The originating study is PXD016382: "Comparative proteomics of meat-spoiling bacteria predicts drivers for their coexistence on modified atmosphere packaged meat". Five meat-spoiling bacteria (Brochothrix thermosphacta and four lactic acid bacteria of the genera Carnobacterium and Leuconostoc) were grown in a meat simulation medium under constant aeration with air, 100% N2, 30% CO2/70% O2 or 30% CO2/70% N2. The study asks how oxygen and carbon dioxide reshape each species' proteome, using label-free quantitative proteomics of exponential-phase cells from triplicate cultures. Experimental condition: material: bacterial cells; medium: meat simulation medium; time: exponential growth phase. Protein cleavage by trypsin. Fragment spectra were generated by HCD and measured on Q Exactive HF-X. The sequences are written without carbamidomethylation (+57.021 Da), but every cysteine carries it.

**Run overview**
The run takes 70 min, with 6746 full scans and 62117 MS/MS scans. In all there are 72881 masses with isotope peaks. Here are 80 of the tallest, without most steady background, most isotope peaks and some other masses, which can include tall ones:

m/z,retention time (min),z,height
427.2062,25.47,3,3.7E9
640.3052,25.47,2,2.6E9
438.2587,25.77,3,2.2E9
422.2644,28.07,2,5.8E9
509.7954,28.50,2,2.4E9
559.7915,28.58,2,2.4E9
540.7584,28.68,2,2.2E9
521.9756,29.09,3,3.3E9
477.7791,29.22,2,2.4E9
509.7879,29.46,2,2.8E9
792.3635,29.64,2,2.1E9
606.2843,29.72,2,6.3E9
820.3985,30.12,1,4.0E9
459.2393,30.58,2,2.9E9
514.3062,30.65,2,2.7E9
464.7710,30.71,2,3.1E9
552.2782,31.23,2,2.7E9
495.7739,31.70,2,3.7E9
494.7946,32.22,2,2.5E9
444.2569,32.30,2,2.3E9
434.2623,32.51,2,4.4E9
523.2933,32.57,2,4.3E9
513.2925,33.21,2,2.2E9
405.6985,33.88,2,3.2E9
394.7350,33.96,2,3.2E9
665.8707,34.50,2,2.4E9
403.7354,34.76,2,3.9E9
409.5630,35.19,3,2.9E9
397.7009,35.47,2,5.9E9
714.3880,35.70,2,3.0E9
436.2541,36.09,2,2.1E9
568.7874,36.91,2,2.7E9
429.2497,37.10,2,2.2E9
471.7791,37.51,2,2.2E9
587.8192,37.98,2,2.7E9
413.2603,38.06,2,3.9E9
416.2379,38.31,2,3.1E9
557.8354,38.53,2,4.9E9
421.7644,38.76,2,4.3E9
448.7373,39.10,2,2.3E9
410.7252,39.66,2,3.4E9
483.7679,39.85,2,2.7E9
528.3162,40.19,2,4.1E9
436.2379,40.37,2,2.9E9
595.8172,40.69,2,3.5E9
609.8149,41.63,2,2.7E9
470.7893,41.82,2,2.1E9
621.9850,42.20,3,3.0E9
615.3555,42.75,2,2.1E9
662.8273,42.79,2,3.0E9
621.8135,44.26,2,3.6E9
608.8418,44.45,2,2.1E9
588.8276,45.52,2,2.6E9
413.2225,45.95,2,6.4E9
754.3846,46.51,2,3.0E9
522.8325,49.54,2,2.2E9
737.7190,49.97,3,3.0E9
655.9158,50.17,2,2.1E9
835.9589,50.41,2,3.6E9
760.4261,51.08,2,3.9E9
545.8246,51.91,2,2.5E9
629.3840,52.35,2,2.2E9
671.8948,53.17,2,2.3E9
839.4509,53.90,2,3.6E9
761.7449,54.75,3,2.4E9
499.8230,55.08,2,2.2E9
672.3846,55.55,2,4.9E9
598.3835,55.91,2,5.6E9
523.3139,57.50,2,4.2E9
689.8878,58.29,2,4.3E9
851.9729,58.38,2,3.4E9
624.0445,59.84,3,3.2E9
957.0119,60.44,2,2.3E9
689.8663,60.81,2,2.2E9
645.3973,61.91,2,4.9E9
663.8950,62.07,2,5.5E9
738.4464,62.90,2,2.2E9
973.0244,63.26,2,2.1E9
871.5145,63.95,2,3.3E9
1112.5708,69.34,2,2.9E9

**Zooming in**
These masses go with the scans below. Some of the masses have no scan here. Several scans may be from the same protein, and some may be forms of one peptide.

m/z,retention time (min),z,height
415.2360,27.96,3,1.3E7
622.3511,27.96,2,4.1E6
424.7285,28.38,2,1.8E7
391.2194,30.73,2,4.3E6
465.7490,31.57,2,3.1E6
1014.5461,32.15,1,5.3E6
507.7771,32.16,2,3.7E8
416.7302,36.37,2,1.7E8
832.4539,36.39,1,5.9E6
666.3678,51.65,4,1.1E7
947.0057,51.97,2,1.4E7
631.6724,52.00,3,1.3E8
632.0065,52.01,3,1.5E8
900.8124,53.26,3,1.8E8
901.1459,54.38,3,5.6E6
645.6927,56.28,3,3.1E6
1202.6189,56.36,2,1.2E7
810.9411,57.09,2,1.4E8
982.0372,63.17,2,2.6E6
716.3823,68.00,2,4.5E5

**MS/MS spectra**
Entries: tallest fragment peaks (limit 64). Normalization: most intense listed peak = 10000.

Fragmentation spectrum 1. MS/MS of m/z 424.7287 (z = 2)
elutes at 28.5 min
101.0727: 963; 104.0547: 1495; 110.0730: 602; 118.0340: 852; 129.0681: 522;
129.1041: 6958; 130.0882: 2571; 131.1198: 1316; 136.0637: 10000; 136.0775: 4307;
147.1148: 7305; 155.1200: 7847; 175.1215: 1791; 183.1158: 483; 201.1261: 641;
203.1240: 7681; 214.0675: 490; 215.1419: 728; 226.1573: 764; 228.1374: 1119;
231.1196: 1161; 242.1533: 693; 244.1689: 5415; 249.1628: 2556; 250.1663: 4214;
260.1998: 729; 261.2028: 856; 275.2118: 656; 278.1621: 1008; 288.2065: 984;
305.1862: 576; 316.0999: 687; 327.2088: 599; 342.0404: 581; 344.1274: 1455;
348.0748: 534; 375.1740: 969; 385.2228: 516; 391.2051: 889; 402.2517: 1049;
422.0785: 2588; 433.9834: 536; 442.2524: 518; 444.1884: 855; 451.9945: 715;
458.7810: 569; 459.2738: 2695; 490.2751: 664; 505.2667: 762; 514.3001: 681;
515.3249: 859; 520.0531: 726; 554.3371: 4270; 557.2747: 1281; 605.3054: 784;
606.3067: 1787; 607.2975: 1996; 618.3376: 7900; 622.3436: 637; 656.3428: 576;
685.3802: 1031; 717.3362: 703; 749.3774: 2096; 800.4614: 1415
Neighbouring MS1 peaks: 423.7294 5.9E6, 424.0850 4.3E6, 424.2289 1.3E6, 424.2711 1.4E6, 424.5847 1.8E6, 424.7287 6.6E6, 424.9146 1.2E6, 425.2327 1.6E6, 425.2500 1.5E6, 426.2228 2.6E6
Sequences that fit:
- VMGAVM[+15.9949]PK - 0.99
Source protein: Aspartyl-tRNA amidotransferase (CKN69_09715, A0A2R7ZZX7)
Assignments:
ion	m/z
M immonium	104.05
y1-H2O	129.10
y1-NH3	130.09
y1	147.11
a2	203.12
y2-H2O	226.16
internal-GAV	228.14
b2	231.12
y2	244.17
y3-CH4SO	327.21
internal-GAVM[+15.9949]	375.17
y3	391.21
y4	490.28
y6-CH4SO	554.34
y6	618.34
y7-CH4SO	685.38
y7	749.38

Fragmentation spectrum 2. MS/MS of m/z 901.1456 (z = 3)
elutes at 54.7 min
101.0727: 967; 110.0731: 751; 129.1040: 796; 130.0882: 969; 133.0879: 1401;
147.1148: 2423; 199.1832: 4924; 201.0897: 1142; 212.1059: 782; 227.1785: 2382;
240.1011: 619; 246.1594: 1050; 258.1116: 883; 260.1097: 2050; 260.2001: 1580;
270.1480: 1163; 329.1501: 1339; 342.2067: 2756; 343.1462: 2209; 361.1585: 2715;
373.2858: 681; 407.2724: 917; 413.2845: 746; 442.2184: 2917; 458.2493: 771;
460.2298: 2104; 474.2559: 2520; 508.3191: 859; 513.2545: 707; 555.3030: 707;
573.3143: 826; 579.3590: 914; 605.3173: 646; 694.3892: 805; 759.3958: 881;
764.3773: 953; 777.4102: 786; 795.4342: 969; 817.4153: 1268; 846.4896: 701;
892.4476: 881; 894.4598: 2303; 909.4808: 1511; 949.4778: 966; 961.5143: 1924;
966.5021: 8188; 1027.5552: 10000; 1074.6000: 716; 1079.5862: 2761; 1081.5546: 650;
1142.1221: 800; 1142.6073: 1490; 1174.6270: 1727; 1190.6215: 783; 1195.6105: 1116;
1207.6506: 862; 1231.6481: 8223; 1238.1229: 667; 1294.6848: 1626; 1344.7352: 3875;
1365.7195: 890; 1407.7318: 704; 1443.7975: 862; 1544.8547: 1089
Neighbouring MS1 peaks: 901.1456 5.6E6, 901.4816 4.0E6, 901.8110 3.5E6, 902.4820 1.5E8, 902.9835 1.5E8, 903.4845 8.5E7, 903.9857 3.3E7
Sequences that fit:
- LIDVTNN[+0.9840]HSSLVAEQLGNTDATFIK - 0.50
- LIDVTN[+0.9840]NHSSLVAEQLGNTDATFIK - 0.40
Source protein: DUF1827 domain-containing protein (CKN69_08050, A0A2R7ZZC8)
Assignments (first sequence):
ion	m/z
Q immonium	101.07
H immonium	110.07
y1-H2O	129.10
y1-NH3	130.09
y1	147.11
a2	199.18
b2	227.18
y2	260.20
internal-AEQ	329.15
b3	342.21
y3	407.27
y4	508.32
y5	579.36
y6	694.39
y7	795.43
y8-NH3	892.45
y8	909.48
y9-NH3	949.48
y9	966.50
y10	1079.59
y11-NH3	1190.62
b11	1195.61
y11	1207.65
y23²⁺	1238.12
b12	1294.68
b13	1365.72
y13	1407.73

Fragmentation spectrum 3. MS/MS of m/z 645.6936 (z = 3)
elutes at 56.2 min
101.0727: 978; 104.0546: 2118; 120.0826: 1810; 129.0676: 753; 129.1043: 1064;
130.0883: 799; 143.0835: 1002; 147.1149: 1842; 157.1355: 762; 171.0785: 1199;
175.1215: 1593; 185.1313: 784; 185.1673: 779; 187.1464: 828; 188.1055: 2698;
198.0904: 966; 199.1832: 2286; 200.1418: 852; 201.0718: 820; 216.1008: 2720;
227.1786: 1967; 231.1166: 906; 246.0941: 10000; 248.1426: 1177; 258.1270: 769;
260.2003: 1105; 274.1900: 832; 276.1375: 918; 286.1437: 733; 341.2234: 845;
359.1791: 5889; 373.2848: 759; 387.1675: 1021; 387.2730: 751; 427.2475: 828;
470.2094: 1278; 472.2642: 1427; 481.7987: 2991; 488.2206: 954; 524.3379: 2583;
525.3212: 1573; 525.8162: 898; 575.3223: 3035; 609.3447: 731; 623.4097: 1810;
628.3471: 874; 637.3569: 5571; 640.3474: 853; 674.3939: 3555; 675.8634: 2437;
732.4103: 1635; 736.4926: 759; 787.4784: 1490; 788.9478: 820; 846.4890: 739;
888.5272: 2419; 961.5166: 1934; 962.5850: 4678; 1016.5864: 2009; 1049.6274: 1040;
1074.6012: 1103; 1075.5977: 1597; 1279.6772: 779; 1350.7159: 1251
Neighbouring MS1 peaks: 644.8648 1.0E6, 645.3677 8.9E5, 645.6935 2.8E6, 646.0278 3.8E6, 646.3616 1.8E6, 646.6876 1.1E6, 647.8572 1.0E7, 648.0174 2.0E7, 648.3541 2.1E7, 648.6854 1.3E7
Sequences that fit:
- MNILIADDSPEIVHIVR - 0.99
Source protein: DNA-binding response regulator (CKN69_04485, A0A7Z8CZP6)
Assignments:
ion	m/z
M immonium	104.05
internal-IA-CO	157.14
y1	175.12
internal-IA	185.13
internal-IL-CO	199.18
internal-IL	227.18
b2	246.09
y2	274.19
internal-NIL	341.22
b3	359.18
y3	387.27
b4	472.26
y8²⁺	481.80
y4	524.34
y9²⁺	525.32
y5	623.41
y11²⁺	640.35
y12²⁺	675.86
y13²⁺	732.41
y6	736.49
y14²⁺	788.95
y8	962.59
y9	1049.63
y11	1279.68
y12	1350.72

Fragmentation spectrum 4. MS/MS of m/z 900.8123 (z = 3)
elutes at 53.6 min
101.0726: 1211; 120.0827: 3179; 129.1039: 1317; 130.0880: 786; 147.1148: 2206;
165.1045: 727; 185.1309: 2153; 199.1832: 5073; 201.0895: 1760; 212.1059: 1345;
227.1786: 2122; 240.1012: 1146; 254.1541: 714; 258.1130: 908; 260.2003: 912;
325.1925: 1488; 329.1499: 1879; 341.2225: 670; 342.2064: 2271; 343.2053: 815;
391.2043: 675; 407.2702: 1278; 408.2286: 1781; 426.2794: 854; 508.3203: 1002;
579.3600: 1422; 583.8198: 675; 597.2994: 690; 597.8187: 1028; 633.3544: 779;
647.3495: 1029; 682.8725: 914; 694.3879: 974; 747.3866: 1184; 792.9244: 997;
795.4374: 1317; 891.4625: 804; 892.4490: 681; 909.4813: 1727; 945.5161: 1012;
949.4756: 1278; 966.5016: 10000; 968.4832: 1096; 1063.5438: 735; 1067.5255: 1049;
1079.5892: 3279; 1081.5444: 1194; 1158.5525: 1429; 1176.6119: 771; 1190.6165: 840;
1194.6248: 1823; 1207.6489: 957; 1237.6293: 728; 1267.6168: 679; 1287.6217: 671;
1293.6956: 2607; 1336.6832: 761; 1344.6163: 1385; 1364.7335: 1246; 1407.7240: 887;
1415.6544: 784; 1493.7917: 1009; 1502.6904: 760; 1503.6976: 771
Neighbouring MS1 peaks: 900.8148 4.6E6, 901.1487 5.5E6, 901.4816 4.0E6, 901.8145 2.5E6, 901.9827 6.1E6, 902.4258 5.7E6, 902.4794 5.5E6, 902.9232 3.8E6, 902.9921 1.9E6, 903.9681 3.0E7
Sequences that fit:
- LIDVTNNHSSLVAEQLGNTDATFIK - 0.99
Source protein: DUF1827 domain-containing protein (CKN69_08050, A0A2R7ZZC8)
Assignments:
ion	m/z
Q immonium	101.07
F immonium	120.08
y1-H2O	129.10
y1-NH3	130.09
y1	147.11
a2	199.18
internal-AE	201.09
b2	227.18
internal-EQ-H2O	240.10
internal-EQ	258.11
y2	260.20
internal-AEQ	329.15
b3	342.21
y3	407.27
y4	508.32
y5	579.36
b11²⁺	597.82
b12²⁺	647.35
b13²⁺	682.87
y6	694.39
b14²⁺	747.39
y7	795.44
y8-H2O	891.46
y8-NH3	892.45
y8	909.48
y9-NH3	949.48
y9	966.50
y10	1079.59
b10	1081.54
b11-H2O	1176.61
y11-NH3	1190.62
b11	1194.62
y11	1207.65
y23²⁺	1237.63
b12	1293.70
y12	1336.68
b13	1364.73
y13	1407.72
b14	1493.79

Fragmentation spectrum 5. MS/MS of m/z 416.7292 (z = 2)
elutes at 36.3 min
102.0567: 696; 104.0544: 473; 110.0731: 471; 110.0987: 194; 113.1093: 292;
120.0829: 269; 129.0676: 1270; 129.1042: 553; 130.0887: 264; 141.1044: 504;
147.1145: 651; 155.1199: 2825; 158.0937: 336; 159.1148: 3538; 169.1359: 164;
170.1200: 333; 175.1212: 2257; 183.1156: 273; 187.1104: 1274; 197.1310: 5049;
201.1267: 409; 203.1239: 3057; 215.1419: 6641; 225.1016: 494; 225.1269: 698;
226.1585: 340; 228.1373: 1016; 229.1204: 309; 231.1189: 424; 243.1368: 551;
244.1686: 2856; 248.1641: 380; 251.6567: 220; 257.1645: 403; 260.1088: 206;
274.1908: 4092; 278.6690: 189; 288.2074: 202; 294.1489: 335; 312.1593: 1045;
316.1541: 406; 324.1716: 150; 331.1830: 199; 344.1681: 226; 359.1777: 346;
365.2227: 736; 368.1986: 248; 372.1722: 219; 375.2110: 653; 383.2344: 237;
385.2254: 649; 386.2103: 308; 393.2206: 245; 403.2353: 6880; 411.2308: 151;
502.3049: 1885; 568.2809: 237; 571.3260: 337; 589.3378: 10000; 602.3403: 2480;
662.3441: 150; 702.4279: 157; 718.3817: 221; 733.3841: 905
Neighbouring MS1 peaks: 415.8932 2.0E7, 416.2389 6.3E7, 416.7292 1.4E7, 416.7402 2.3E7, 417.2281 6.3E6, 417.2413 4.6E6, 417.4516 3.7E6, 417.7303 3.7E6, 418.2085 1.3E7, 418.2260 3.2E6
Against scan 1, this peptide measures about 16.00 Da lighter. Shared peaks include scan 1's b2, y1 and y2. Moved by the same mass: scan 1's y3 to 375.21, y6 to 602.34, y7 to 733.38.
Sequences that fit:
- VMGAVMPK - 0.99
Source protein: Aspartyl-tRNA amidotransferase (CKN69_09715, A0A2R7ZZX7)
Assignments:
ion	m/z
M immonium	104.05
y1-H2O	129.10
y1-NH3	130.09
y1	147.11
a2	203.12
y2-H2O	226.16
b2	231.12
y2	244.17
a4	331.18
b4	359.18
y3	375.21
y6	602.34
y7	733.38

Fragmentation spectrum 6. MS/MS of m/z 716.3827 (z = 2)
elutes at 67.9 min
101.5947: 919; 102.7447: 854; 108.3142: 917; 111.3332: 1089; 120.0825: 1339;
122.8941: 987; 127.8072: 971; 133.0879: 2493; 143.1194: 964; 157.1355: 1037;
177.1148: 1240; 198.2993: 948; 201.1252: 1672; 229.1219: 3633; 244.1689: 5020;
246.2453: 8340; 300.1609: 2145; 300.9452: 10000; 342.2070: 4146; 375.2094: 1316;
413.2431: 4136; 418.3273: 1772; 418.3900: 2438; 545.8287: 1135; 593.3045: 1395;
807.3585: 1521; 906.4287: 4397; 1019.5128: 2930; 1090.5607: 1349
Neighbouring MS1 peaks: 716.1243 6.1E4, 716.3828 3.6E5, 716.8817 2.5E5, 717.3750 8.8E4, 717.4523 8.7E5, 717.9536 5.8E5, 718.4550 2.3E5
Sequences that fit:
- IDLAIVDWMMPK - 0.99
Source protein: DNA-binding response regulator (CKN69_04485, A0A7Z8CZP6)
Assignments:
ion	m/z
a2	201.13
b2	229.12
y2	244.17
b3	342.21
y3	375.21
b4	413.24
y6	807.36
y7	906.43
y8	1019.51
y9	1090.56

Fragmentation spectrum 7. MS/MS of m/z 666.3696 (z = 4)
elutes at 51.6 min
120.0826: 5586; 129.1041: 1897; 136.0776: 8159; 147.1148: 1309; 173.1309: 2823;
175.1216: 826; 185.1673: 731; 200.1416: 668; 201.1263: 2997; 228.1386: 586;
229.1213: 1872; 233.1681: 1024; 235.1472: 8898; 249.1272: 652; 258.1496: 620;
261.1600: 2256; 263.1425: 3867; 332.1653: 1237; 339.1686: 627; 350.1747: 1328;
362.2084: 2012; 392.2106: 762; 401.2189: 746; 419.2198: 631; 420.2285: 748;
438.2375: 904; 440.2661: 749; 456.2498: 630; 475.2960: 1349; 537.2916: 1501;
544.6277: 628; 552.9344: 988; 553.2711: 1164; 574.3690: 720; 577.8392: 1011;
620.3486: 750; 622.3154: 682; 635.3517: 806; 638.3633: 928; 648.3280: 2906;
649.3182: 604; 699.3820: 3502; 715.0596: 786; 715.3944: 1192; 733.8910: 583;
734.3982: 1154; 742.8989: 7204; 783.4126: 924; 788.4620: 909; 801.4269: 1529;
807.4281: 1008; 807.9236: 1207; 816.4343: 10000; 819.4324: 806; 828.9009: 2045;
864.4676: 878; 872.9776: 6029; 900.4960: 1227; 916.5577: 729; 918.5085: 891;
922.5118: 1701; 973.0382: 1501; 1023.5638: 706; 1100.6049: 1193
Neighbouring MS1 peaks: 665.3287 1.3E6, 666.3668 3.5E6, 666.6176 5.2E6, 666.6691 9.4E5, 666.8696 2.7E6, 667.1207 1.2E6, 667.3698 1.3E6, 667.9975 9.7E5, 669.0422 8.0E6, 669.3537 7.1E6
Sequences that fit:
- VYSLGPTTVIFSGADTHKDVVLTNK - 0.99
Source protein: DUF1827 domain-containing protein (CKN69_08050, A0A2R7ZZC8)
Assignments:
ion	m/z
F immonium	120.08
y1-H2O	129.10
Y immonium	136.08
y1	147.11
internal-SL-CO	173.13
internal-SL	201.13
a2	235.15
internal-SLG	258.15
y2	261.16
b2	263.14
b3-H2O	332.17
b3	350.17
y3	362.21
y4	475.30
y15³⁺	544.63
y5	574.37
y10²⁺	577.84
y11²⁺	635.35
y13²⁺	699.38
y20³⁺	715.06
y20³⁺ M+1	715.39
y14-H2O²⁺	733.89
y14²⁺	742.90
y7	788.46
b23³⁺	801.43
y15-H2O²⁺	807.43
y15-NH3²⁺	807.92
y15²⁺	816.43
b8	819.43
y16-NH3²⁺	864.47
y16²⁺	872.98
b9-H2O	900.50
y8	916.56
b9	918.51
y17²⁺	922.51
y18²⁺	973.04
y19²⁺	1023.56
y21²⁺	1100.60

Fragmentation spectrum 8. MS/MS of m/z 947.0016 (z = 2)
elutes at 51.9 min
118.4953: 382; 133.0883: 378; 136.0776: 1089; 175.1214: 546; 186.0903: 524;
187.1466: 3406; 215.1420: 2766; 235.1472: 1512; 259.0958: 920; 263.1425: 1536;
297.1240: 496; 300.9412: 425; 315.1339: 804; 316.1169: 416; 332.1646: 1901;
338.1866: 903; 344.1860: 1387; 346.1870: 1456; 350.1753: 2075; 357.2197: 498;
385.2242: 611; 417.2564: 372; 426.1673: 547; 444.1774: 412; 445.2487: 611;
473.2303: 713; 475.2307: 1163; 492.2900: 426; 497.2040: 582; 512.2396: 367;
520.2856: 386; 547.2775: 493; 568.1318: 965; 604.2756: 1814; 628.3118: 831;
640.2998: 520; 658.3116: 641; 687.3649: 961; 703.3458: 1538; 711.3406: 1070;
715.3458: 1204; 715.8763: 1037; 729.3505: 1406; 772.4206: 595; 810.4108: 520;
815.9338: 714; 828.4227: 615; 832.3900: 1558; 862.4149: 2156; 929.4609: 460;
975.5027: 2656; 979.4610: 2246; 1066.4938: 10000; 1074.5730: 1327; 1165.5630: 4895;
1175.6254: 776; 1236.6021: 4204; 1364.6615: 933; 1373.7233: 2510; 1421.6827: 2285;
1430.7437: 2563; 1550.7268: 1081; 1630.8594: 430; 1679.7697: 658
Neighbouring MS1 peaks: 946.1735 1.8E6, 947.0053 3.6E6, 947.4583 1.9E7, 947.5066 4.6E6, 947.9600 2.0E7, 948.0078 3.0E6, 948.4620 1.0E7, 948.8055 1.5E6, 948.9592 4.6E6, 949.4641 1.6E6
Compared with scan 7, the neutral mass is about 769.46 Da lighter. The peaks in common include that scan's b2 and b3. Shifted by that mass, divided by the ion's charge: scan 7's y21²⁺ to 715.88 (y14²⁺ here).
Sequences that fit:
- VYSLGPTTVIFSGADTHK - 0.99
Source protein: DUF1827 domain-containing protein (CKN69_08050, A0A2R7ZZC8)
Assignments:
ion	m/z
Y immonium	136.08
a2	235.15
b2	263.14
b3-H2O	332.16
b3	350.18
y3	385.22
b4-H2O	445.25
a5	492.29
b5	520.29
y6	628.31
y13²⁺	687.36
y7	715.35
y14²⁺	715.88
y15²⁺	772.42
y16²⁺	815.93
y8	862.41
y9	975.50
y10	1074.57
y11	1175.63
y13	1373.72
y14	1430.74
y16	1630.86
Another precursor seems to contribute: TLEEGQAVSFEVEEGNR, charge 2, m/z 947.46; its peaks: y1 175.12, b2 215.14, b3 344.19, y3 346.19, b4 473.23, y4 475.23, y5 604.28, b6 658.31, y6 703.35, b7 729.35, b8 828.42, y7 832.39, y8 979.46, y9 1066.49, y10 1165.56, y11 1236.60, y12 1364.66, y13 1421.68, y14 1550.73, y15 1679.77

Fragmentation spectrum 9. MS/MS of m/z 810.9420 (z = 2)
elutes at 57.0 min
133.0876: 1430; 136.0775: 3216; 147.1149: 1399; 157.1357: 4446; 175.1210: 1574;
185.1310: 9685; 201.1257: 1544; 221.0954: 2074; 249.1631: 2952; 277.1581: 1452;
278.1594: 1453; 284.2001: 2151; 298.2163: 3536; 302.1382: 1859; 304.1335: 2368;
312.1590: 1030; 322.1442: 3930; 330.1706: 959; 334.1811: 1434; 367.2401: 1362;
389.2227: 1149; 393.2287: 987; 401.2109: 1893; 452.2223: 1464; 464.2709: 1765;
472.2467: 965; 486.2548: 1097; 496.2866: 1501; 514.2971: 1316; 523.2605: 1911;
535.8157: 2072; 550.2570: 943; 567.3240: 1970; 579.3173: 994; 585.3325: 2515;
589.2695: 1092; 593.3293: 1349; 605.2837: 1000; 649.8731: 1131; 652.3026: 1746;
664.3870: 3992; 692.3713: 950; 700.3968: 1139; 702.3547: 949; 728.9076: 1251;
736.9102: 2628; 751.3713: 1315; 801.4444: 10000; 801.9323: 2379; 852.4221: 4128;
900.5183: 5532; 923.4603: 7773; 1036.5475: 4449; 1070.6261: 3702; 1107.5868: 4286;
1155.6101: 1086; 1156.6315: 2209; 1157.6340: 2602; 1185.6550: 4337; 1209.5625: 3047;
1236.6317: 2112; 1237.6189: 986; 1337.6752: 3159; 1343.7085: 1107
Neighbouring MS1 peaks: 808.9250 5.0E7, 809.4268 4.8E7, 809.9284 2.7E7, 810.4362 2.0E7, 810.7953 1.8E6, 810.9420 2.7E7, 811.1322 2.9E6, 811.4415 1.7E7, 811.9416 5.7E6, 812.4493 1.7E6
Sequences that fit:
- AIVTEAIATVEASSMK - 0.99
Source protein: Aspartyl-tRNA amidotransferase (CKN69_09715, A0A2R7ZZX7)
Assignments:
ion	m/z
y1	147.11
a2	157.14
b2	185.13
y2	278.16
b3	284.20
internal-TEA	302.14
internal-VTE-H2O	312.16
internal-VTE	330.17
b4-H2O	367.24
internal-VTEA	401.21
y4	452.22
b5-H2O	496.29
b5	514.30
y5	523.26
b6-H2O	567.32
b6	585.33
y6	652.30
y7	751.37
prec-H2O²⁺	801.93
y8	852.42
y9	923.46
y10	1036.55
y11	1107.59
y12	1236.63
y13	1337.68
b14	1343.71

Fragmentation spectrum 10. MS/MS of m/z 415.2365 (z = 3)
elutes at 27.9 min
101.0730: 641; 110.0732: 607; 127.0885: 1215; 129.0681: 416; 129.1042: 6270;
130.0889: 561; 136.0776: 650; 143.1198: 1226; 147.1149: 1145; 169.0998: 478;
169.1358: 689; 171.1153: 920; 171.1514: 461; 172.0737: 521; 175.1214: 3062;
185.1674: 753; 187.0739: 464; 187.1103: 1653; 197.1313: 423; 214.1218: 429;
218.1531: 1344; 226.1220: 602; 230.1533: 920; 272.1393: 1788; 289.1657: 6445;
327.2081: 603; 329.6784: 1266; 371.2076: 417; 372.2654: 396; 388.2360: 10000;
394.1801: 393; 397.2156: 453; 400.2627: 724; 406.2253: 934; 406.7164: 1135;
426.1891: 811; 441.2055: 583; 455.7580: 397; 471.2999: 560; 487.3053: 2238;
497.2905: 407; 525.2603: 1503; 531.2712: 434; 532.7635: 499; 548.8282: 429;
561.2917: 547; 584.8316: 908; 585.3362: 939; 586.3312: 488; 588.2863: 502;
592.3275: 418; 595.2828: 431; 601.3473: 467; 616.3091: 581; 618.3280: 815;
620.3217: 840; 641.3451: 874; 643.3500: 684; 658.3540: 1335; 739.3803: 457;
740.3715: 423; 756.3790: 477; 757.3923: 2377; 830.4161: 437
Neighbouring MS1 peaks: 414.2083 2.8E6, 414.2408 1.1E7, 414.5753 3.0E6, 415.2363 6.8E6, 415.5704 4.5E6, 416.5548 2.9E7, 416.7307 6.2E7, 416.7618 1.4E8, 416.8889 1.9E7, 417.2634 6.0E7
Sequences that fit:
- TKGIADGNVVNR - 0.95
Source protein: Aspartyl-tRNA amidotransferase (CKN69_09715, A0A2R7ZZX7)
Assignments:
ion	m/z
internal-GI-CO	143.12
internal-GI	171.12
internal-GN	172.07
y1	175.12
internal-AD	187.07
internal-NV	214.12
b2	230.15
y2-NH3	272.14
y2	289.17
y3-NH3	371.21
a4	372.27
y3	388.24
b4	400.26
b5	471.30
y4	487.31
b6	586.33
y5	601.35
y6-NH3	641.35
b7	643.35
b8-H2O	739.38
b8-NH3	740.37
y7-NH3	756.38
b8	757.39

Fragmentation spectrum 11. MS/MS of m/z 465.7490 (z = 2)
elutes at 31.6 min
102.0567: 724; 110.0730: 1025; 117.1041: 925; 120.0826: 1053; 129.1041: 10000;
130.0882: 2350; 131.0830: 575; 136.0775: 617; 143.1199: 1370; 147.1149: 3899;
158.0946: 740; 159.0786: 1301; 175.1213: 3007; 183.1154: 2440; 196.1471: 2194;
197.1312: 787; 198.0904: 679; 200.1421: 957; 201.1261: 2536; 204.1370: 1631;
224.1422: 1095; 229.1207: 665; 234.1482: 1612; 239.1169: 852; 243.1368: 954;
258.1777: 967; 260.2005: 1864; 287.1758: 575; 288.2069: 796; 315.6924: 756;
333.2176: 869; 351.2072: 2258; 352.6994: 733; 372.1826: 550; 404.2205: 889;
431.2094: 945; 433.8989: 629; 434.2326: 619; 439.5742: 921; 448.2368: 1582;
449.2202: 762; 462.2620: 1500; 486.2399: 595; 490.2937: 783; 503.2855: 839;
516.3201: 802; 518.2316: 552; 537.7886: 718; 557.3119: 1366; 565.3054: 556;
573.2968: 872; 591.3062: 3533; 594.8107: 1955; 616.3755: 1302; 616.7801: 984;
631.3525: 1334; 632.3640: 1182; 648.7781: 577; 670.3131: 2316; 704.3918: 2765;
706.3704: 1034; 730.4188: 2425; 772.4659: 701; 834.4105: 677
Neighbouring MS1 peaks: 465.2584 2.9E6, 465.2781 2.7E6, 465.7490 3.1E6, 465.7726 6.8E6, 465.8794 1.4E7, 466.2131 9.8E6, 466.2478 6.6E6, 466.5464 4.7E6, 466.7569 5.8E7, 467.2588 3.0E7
Sequences that fit:
- [-17.0265]-QLSETEIK - 0.90
Source protein: Aspartyl-tRNA amidotransferase (CKN69_09715, A0A2R7ZZX7)
Assignments:
ion	m/z
y1-NH3	130.09
y1	147.11
a2	197.13
y2	260.20
y4	490.29
y6	706.37

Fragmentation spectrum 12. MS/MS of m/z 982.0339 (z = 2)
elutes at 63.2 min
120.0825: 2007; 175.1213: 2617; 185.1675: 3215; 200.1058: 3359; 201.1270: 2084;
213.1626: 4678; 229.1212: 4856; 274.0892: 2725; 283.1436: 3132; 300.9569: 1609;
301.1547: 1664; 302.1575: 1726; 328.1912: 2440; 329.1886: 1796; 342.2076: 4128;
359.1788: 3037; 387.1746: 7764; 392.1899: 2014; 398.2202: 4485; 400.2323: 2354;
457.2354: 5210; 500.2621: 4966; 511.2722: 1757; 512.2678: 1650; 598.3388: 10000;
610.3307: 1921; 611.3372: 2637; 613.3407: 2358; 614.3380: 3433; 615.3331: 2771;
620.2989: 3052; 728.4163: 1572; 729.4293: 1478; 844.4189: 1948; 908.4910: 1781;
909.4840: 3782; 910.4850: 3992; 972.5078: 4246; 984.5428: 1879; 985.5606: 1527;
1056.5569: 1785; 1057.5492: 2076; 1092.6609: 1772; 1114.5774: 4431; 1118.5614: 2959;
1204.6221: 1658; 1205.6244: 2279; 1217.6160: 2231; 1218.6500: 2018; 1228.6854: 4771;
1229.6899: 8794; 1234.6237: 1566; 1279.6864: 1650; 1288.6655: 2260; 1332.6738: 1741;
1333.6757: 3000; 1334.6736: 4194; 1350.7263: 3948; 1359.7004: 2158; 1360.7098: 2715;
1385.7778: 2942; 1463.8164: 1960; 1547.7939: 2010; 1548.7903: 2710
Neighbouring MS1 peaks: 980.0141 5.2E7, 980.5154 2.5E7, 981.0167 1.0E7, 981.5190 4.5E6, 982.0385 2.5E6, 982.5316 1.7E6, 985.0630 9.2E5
Sequences that fit:
- [+27.9949]-MNILIADDSPEIVHIVR - 0.40
Source protein: DNA-binding response regulator (CKN69_04485, A0A7Z8CZP6), if the peptide is right
Assignments:
ion	m/z
y1	175.12
b2	274.09
a3	359.18
b3	387.17
b4	500.26
b5	613.34
y11	1279.69
y12-NH3	1333.68
y12-NH3 M+1	1334.67
y12	1350.73
y13	1463.82

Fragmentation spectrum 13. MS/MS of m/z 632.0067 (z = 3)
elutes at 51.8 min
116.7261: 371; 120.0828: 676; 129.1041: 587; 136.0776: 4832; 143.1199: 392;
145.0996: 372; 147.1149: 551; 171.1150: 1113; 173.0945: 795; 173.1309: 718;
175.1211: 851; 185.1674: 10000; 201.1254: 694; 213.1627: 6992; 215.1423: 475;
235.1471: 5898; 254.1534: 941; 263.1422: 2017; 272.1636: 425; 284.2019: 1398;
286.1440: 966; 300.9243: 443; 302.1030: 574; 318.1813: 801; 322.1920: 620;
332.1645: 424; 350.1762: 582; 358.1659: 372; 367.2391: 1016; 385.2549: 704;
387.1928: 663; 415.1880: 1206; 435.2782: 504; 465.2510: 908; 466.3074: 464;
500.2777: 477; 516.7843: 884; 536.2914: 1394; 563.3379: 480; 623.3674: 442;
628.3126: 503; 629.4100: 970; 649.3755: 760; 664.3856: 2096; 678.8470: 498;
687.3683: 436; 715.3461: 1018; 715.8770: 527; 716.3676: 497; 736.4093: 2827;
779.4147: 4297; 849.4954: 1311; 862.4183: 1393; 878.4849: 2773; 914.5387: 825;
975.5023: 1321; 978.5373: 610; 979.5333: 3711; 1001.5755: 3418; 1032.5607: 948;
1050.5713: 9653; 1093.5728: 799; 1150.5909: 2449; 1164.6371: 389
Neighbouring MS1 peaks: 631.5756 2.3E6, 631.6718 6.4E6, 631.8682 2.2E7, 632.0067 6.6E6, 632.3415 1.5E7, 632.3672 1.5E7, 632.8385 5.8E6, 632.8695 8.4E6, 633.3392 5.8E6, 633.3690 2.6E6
Sequences that fit:
- VYSLGPTTVIFSGADTHK at M+1 - 0.99
Source protein: DUF1827 domain-containing protein (CKN69_08050, A0A2R7ZZC8)
Assignments:
ion	m/z
F immonium	120.08
y1-H2O	129.10
Y immonium	136.08
y1	147.11
a2	235.15
b2	263.14
b3-H2O	332.16
b3	350.18
y6	628.31
y13-NH3²⁺	678.85
y13²⁺	687.37
y7	715.35
y14²⁺	715.88
y8	862.42
y9	975.50

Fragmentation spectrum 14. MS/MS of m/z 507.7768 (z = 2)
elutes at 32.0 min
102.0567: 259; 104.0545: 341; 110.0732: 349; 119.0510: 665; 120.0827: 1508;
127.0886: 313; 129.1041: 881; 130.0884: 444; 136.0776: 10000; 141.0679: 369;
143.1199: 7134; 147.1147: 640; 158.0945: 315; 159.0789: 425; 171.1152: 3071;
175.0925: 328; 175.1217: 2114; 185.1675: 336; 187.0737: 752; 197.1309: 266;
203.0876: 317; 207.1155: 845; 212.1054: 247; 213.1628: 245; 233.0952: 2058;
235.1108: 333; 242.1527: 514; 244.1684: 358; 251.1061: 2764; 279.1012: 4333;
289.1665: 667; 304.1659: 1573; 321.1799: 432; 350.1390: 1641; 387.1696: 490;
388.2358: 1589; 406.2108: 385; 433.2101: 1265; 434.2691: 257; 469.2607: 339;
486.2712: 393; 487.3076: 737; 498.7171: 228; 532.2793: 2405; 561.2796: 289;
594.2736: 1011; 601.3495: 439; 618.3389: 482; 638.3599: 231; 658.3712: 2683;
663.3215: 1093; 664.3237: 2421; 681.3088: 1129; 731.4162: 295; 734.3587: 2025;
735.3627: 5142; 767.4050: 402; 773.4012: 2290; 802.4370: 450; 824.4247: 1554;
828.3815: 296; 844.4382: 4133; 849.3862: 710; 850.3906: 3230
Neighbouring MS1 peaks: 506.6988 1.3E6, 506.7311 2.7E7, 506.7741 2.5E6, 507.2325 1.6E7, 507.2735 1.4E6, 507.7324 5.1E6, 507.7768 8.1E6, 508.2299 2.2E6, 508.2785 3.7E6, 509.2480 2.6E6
Against scan 10, this peptide measures about 229.15 Da lighter. Shared peaks include scan 10's y1, y2, y3, y4 and y5. Moved by the same mass: that scan's b4 to 171.12 (b2 here), b5 to 242.15 (b3 here).
Sequences that fit:
- GIADGNVVNR - 0.99
Source protein: Aspartyl-tRNA amidotransferase (CKN69_09715, A0A2R7ZZX7)
Assignments:
ion	m/z
a2	143.12
y1-NH3	158.09
b2	171.12
y1	175.12
b3	242.15
y2	289.17
y6-NH3²⁺	321.18
y3	388.24
y4	487.31
y5	601.35
y6	658.37
y7	773.40
y8	844.44
Another precursor seems to contribute: YDAMVEER, charge 2, m/z 506.73; its peaks: b2 279.10, y2 304.17, b3 350.14, y3 433.21, y4 532.28, y5 663.32, y6 734.36, y7 849.39

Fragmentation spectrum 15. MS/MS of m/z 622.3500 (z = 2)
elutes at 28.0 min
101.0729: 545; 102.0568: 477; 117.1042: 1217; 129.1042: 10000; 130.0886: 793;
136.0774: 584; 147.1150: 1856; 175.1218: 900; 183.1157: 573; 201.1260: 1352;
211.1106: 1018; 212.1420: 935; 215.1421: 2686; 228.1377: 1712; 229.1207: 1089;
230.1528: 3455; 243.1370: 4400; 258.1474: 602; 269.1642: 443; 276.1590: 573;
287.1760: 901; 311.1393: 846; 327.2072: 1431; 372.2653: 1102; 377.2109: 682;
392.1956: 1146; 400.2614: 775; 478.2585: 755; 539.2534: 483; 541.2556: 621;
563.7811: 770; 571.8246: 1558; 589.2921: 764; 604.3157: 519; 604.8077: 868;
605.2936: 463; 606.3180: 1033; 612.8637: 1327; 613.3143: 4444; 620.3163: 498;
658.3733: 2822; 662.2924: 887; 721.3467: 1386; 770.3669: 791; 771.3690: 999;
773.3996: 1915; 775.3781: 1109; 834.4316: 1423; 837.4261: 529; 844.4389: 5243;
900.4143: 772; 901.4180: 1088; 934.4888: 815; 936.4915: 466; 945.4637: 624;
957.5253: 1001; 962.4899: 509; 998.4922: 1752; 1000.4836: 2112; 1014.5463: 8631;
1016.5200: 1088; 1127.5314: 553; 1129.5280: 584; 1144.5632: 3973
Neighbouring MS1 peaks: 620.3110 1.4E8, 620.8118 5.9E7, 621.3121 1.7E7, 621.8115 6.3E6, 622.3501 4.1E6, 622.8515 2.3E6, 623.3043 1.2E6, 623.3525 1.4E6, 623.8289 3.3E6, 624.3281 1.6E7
The same neutral mass as scan 10, in a different charge state and at about the same time. Shared peaks include scan 10's b2, b4 and y1.
Sequences that fit:
- TKGIADGNVVNR - 0.99
Source protein: Aspartyl-tRNA amidotransferase (CKN69_09715, A0A2R7ZZX7)
Assignments:
ion	m/z
y1	175.12
b2-H2O	212.14
b2	230.15
b3-H2O	269.16
b3	287.18
a4	372.27
b4	400.26
y11²⁺	571.82
y6	658.37
y7	773.40
y8	844.44
y9	957.53
y10	1014.55

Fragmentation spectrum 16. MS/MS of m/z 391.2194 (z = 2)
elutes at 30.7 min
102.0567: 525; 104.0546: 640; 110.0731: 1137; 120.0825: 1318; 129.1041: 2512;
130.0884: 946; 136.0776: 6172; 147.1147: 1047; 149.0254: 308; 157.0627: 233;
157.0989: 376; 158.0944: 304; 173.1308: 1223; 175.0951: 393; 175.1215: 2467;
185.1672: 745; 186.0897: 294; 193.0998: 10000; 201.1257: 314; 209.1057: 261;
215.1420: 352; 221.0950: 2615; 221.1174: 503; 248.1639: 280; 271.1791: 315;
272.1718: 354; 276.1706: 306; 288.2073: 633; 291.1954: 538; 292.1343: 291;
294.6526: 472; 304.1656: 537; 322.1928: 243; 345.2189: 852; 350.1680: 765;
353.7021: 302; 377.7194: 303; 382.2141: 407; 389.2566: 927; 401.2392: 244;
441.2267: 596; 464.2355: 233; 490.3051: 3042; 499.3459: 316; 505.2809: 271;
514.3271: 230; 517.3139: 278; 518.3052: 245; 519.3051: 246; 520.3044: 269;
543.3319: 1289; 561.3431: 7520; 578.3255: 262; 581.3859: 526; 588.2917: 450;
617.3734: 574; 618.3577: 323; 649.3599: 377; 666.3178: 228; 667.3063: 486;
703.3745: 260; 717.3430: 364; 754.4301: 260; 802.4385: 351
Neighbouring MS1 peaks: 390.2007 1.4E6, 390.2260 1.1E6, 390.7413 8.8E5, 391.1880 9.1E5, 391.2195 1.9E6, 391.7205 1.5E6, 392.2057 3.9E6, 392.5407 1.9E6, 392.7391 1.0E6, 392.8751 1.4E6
Sequences that fit:
- GYATITR - 0.95
Source protein: Terminase large subunit (KIJ07_01025, A0ABS7V202, Leuconostoc gelidum)
Assignments:
ion	m/z
Y immonium	136.08
y1-NH3	158.09
y1	175.12
a2	193.10
internal-TI	215.14
b2	221.10
y5-H2O²⁺	272.17
y2	276.17
b3	292.13
y6-H2O²⁺	353.70
prec-H2O²⁺	382.21
y3	389.26
y4	490.31
y5-H2O	543.33
y5	561.34

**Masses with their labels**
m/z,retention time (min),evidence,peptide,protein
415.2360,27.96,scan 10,TKGIADGNVVNR,Aspartyl-tRNA amidotransferase (A0A2R7ZZX7)
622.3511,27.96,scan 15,TKGIADGNVVNR,Aspartyl-tRNA amidotransferase (A0A2R7ZZX7)
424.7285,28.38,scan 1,VMGAVM[+15.9949]PK,Aspartyl-tRNA amidotransferase (A0A2R7ZZX7)
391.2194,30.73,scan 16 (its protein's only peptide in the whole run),GYATITR,Terminase large subunit (A0ABS7V202) (rests on one peptide)
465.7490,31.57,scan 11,[-17.0265]-QLSETEIK,Aspartyl-tRNA amidotransferase (A0A2R7ZZX7)
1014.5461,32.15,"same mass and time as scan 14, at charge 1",GIADGNVVNR,Aspartyl-tRNA amidotransferase (A0A2R7ZZX7)
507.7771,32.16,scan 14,GIADGNVVNR,Aspartyl-tRNA amidotransferase (A0A2R7ZZX7)
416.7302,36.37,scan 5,VMGAVMPK,Aspartyl-tRNA amidotransferase (A0A2R7ZZX7)
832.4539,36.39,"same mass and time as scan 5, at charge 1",VMGAVMPK,Aspartyl-tRNA amidotransferase (A0A2R7ZZX7)
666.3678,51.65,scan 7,VYSLGPTTVIFSGADTHKDVVLTNK,DUF1827 domain-containing protein (A0A2R7ZZC8)
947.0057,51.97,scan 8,VYSLGPTTVIFSGADTHK,DUF1827 domain-containing protein (A0A2R7ZZC8)
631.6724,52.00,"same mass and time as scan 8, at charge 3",VYSLGPTTVIFSGADTHK,DUF1827 domain-containing protein (A0A2R7ZZC8)
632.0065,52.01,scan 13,VYSLGPTTVIFSGADTHK at M+1,DUF1827 domain-containing protein (A0A2R7ZZC8)
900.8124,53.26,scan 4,LIDVTNNHSSLVAEQLGNTDATFIK,DUF1827 domain-containing protein (A0A2R7ZZC8)
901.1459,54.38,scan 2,LIDVTNN[+0.9840]HSSLVAEQLGNTDATFIK (site uncertain),DUF1827 domain-containing protein (A0A2R7ZZC8)
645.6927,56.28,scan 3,MNILIADDSPEIVHIVR,DNA-binding response regulator (A0A7Z8CZP6)
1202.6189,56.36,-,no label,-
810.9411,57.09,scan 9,AIVTEAIATVEASSMK,Aspartyl-tRNA amidotransferase (A0A2R7ZZX7)
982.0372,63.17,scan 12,[+27.9949]-MNILIADDSPEIVHIVR (only a guess),"DNA-binding response regulator (A0A7Z8CZP6), if the peptide is right"
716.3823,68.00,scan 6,IDLAIVDWMMPK,DNA-binding response regulator (A0A7Z8CZP6)

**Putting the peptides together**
- Scans 1, 5, 9, 10, 11, 14 and 15: 5 peptides of Aspartyl-tRNA amidotransferase (CKN69_09715, A0A2R7ZZX7). These scans cover residues 93-116 and 121-140 of its 147 residues.
- Scans 2, 4, 7, 8 and 13: 3 peptides of DUF1827 domain-containing protein (CKN69_08050, A0A2R7ZZC8). These scans cover residues 3-52 of its 92 residues.
- Scans 3 and 6: 2 peptides of DNA-binding response regulator (CKN69_04485, A0A7Z8CZP6). These scans cover residues 1-17 and 45-56 of its 214 residues. Scan 12 may belong here too.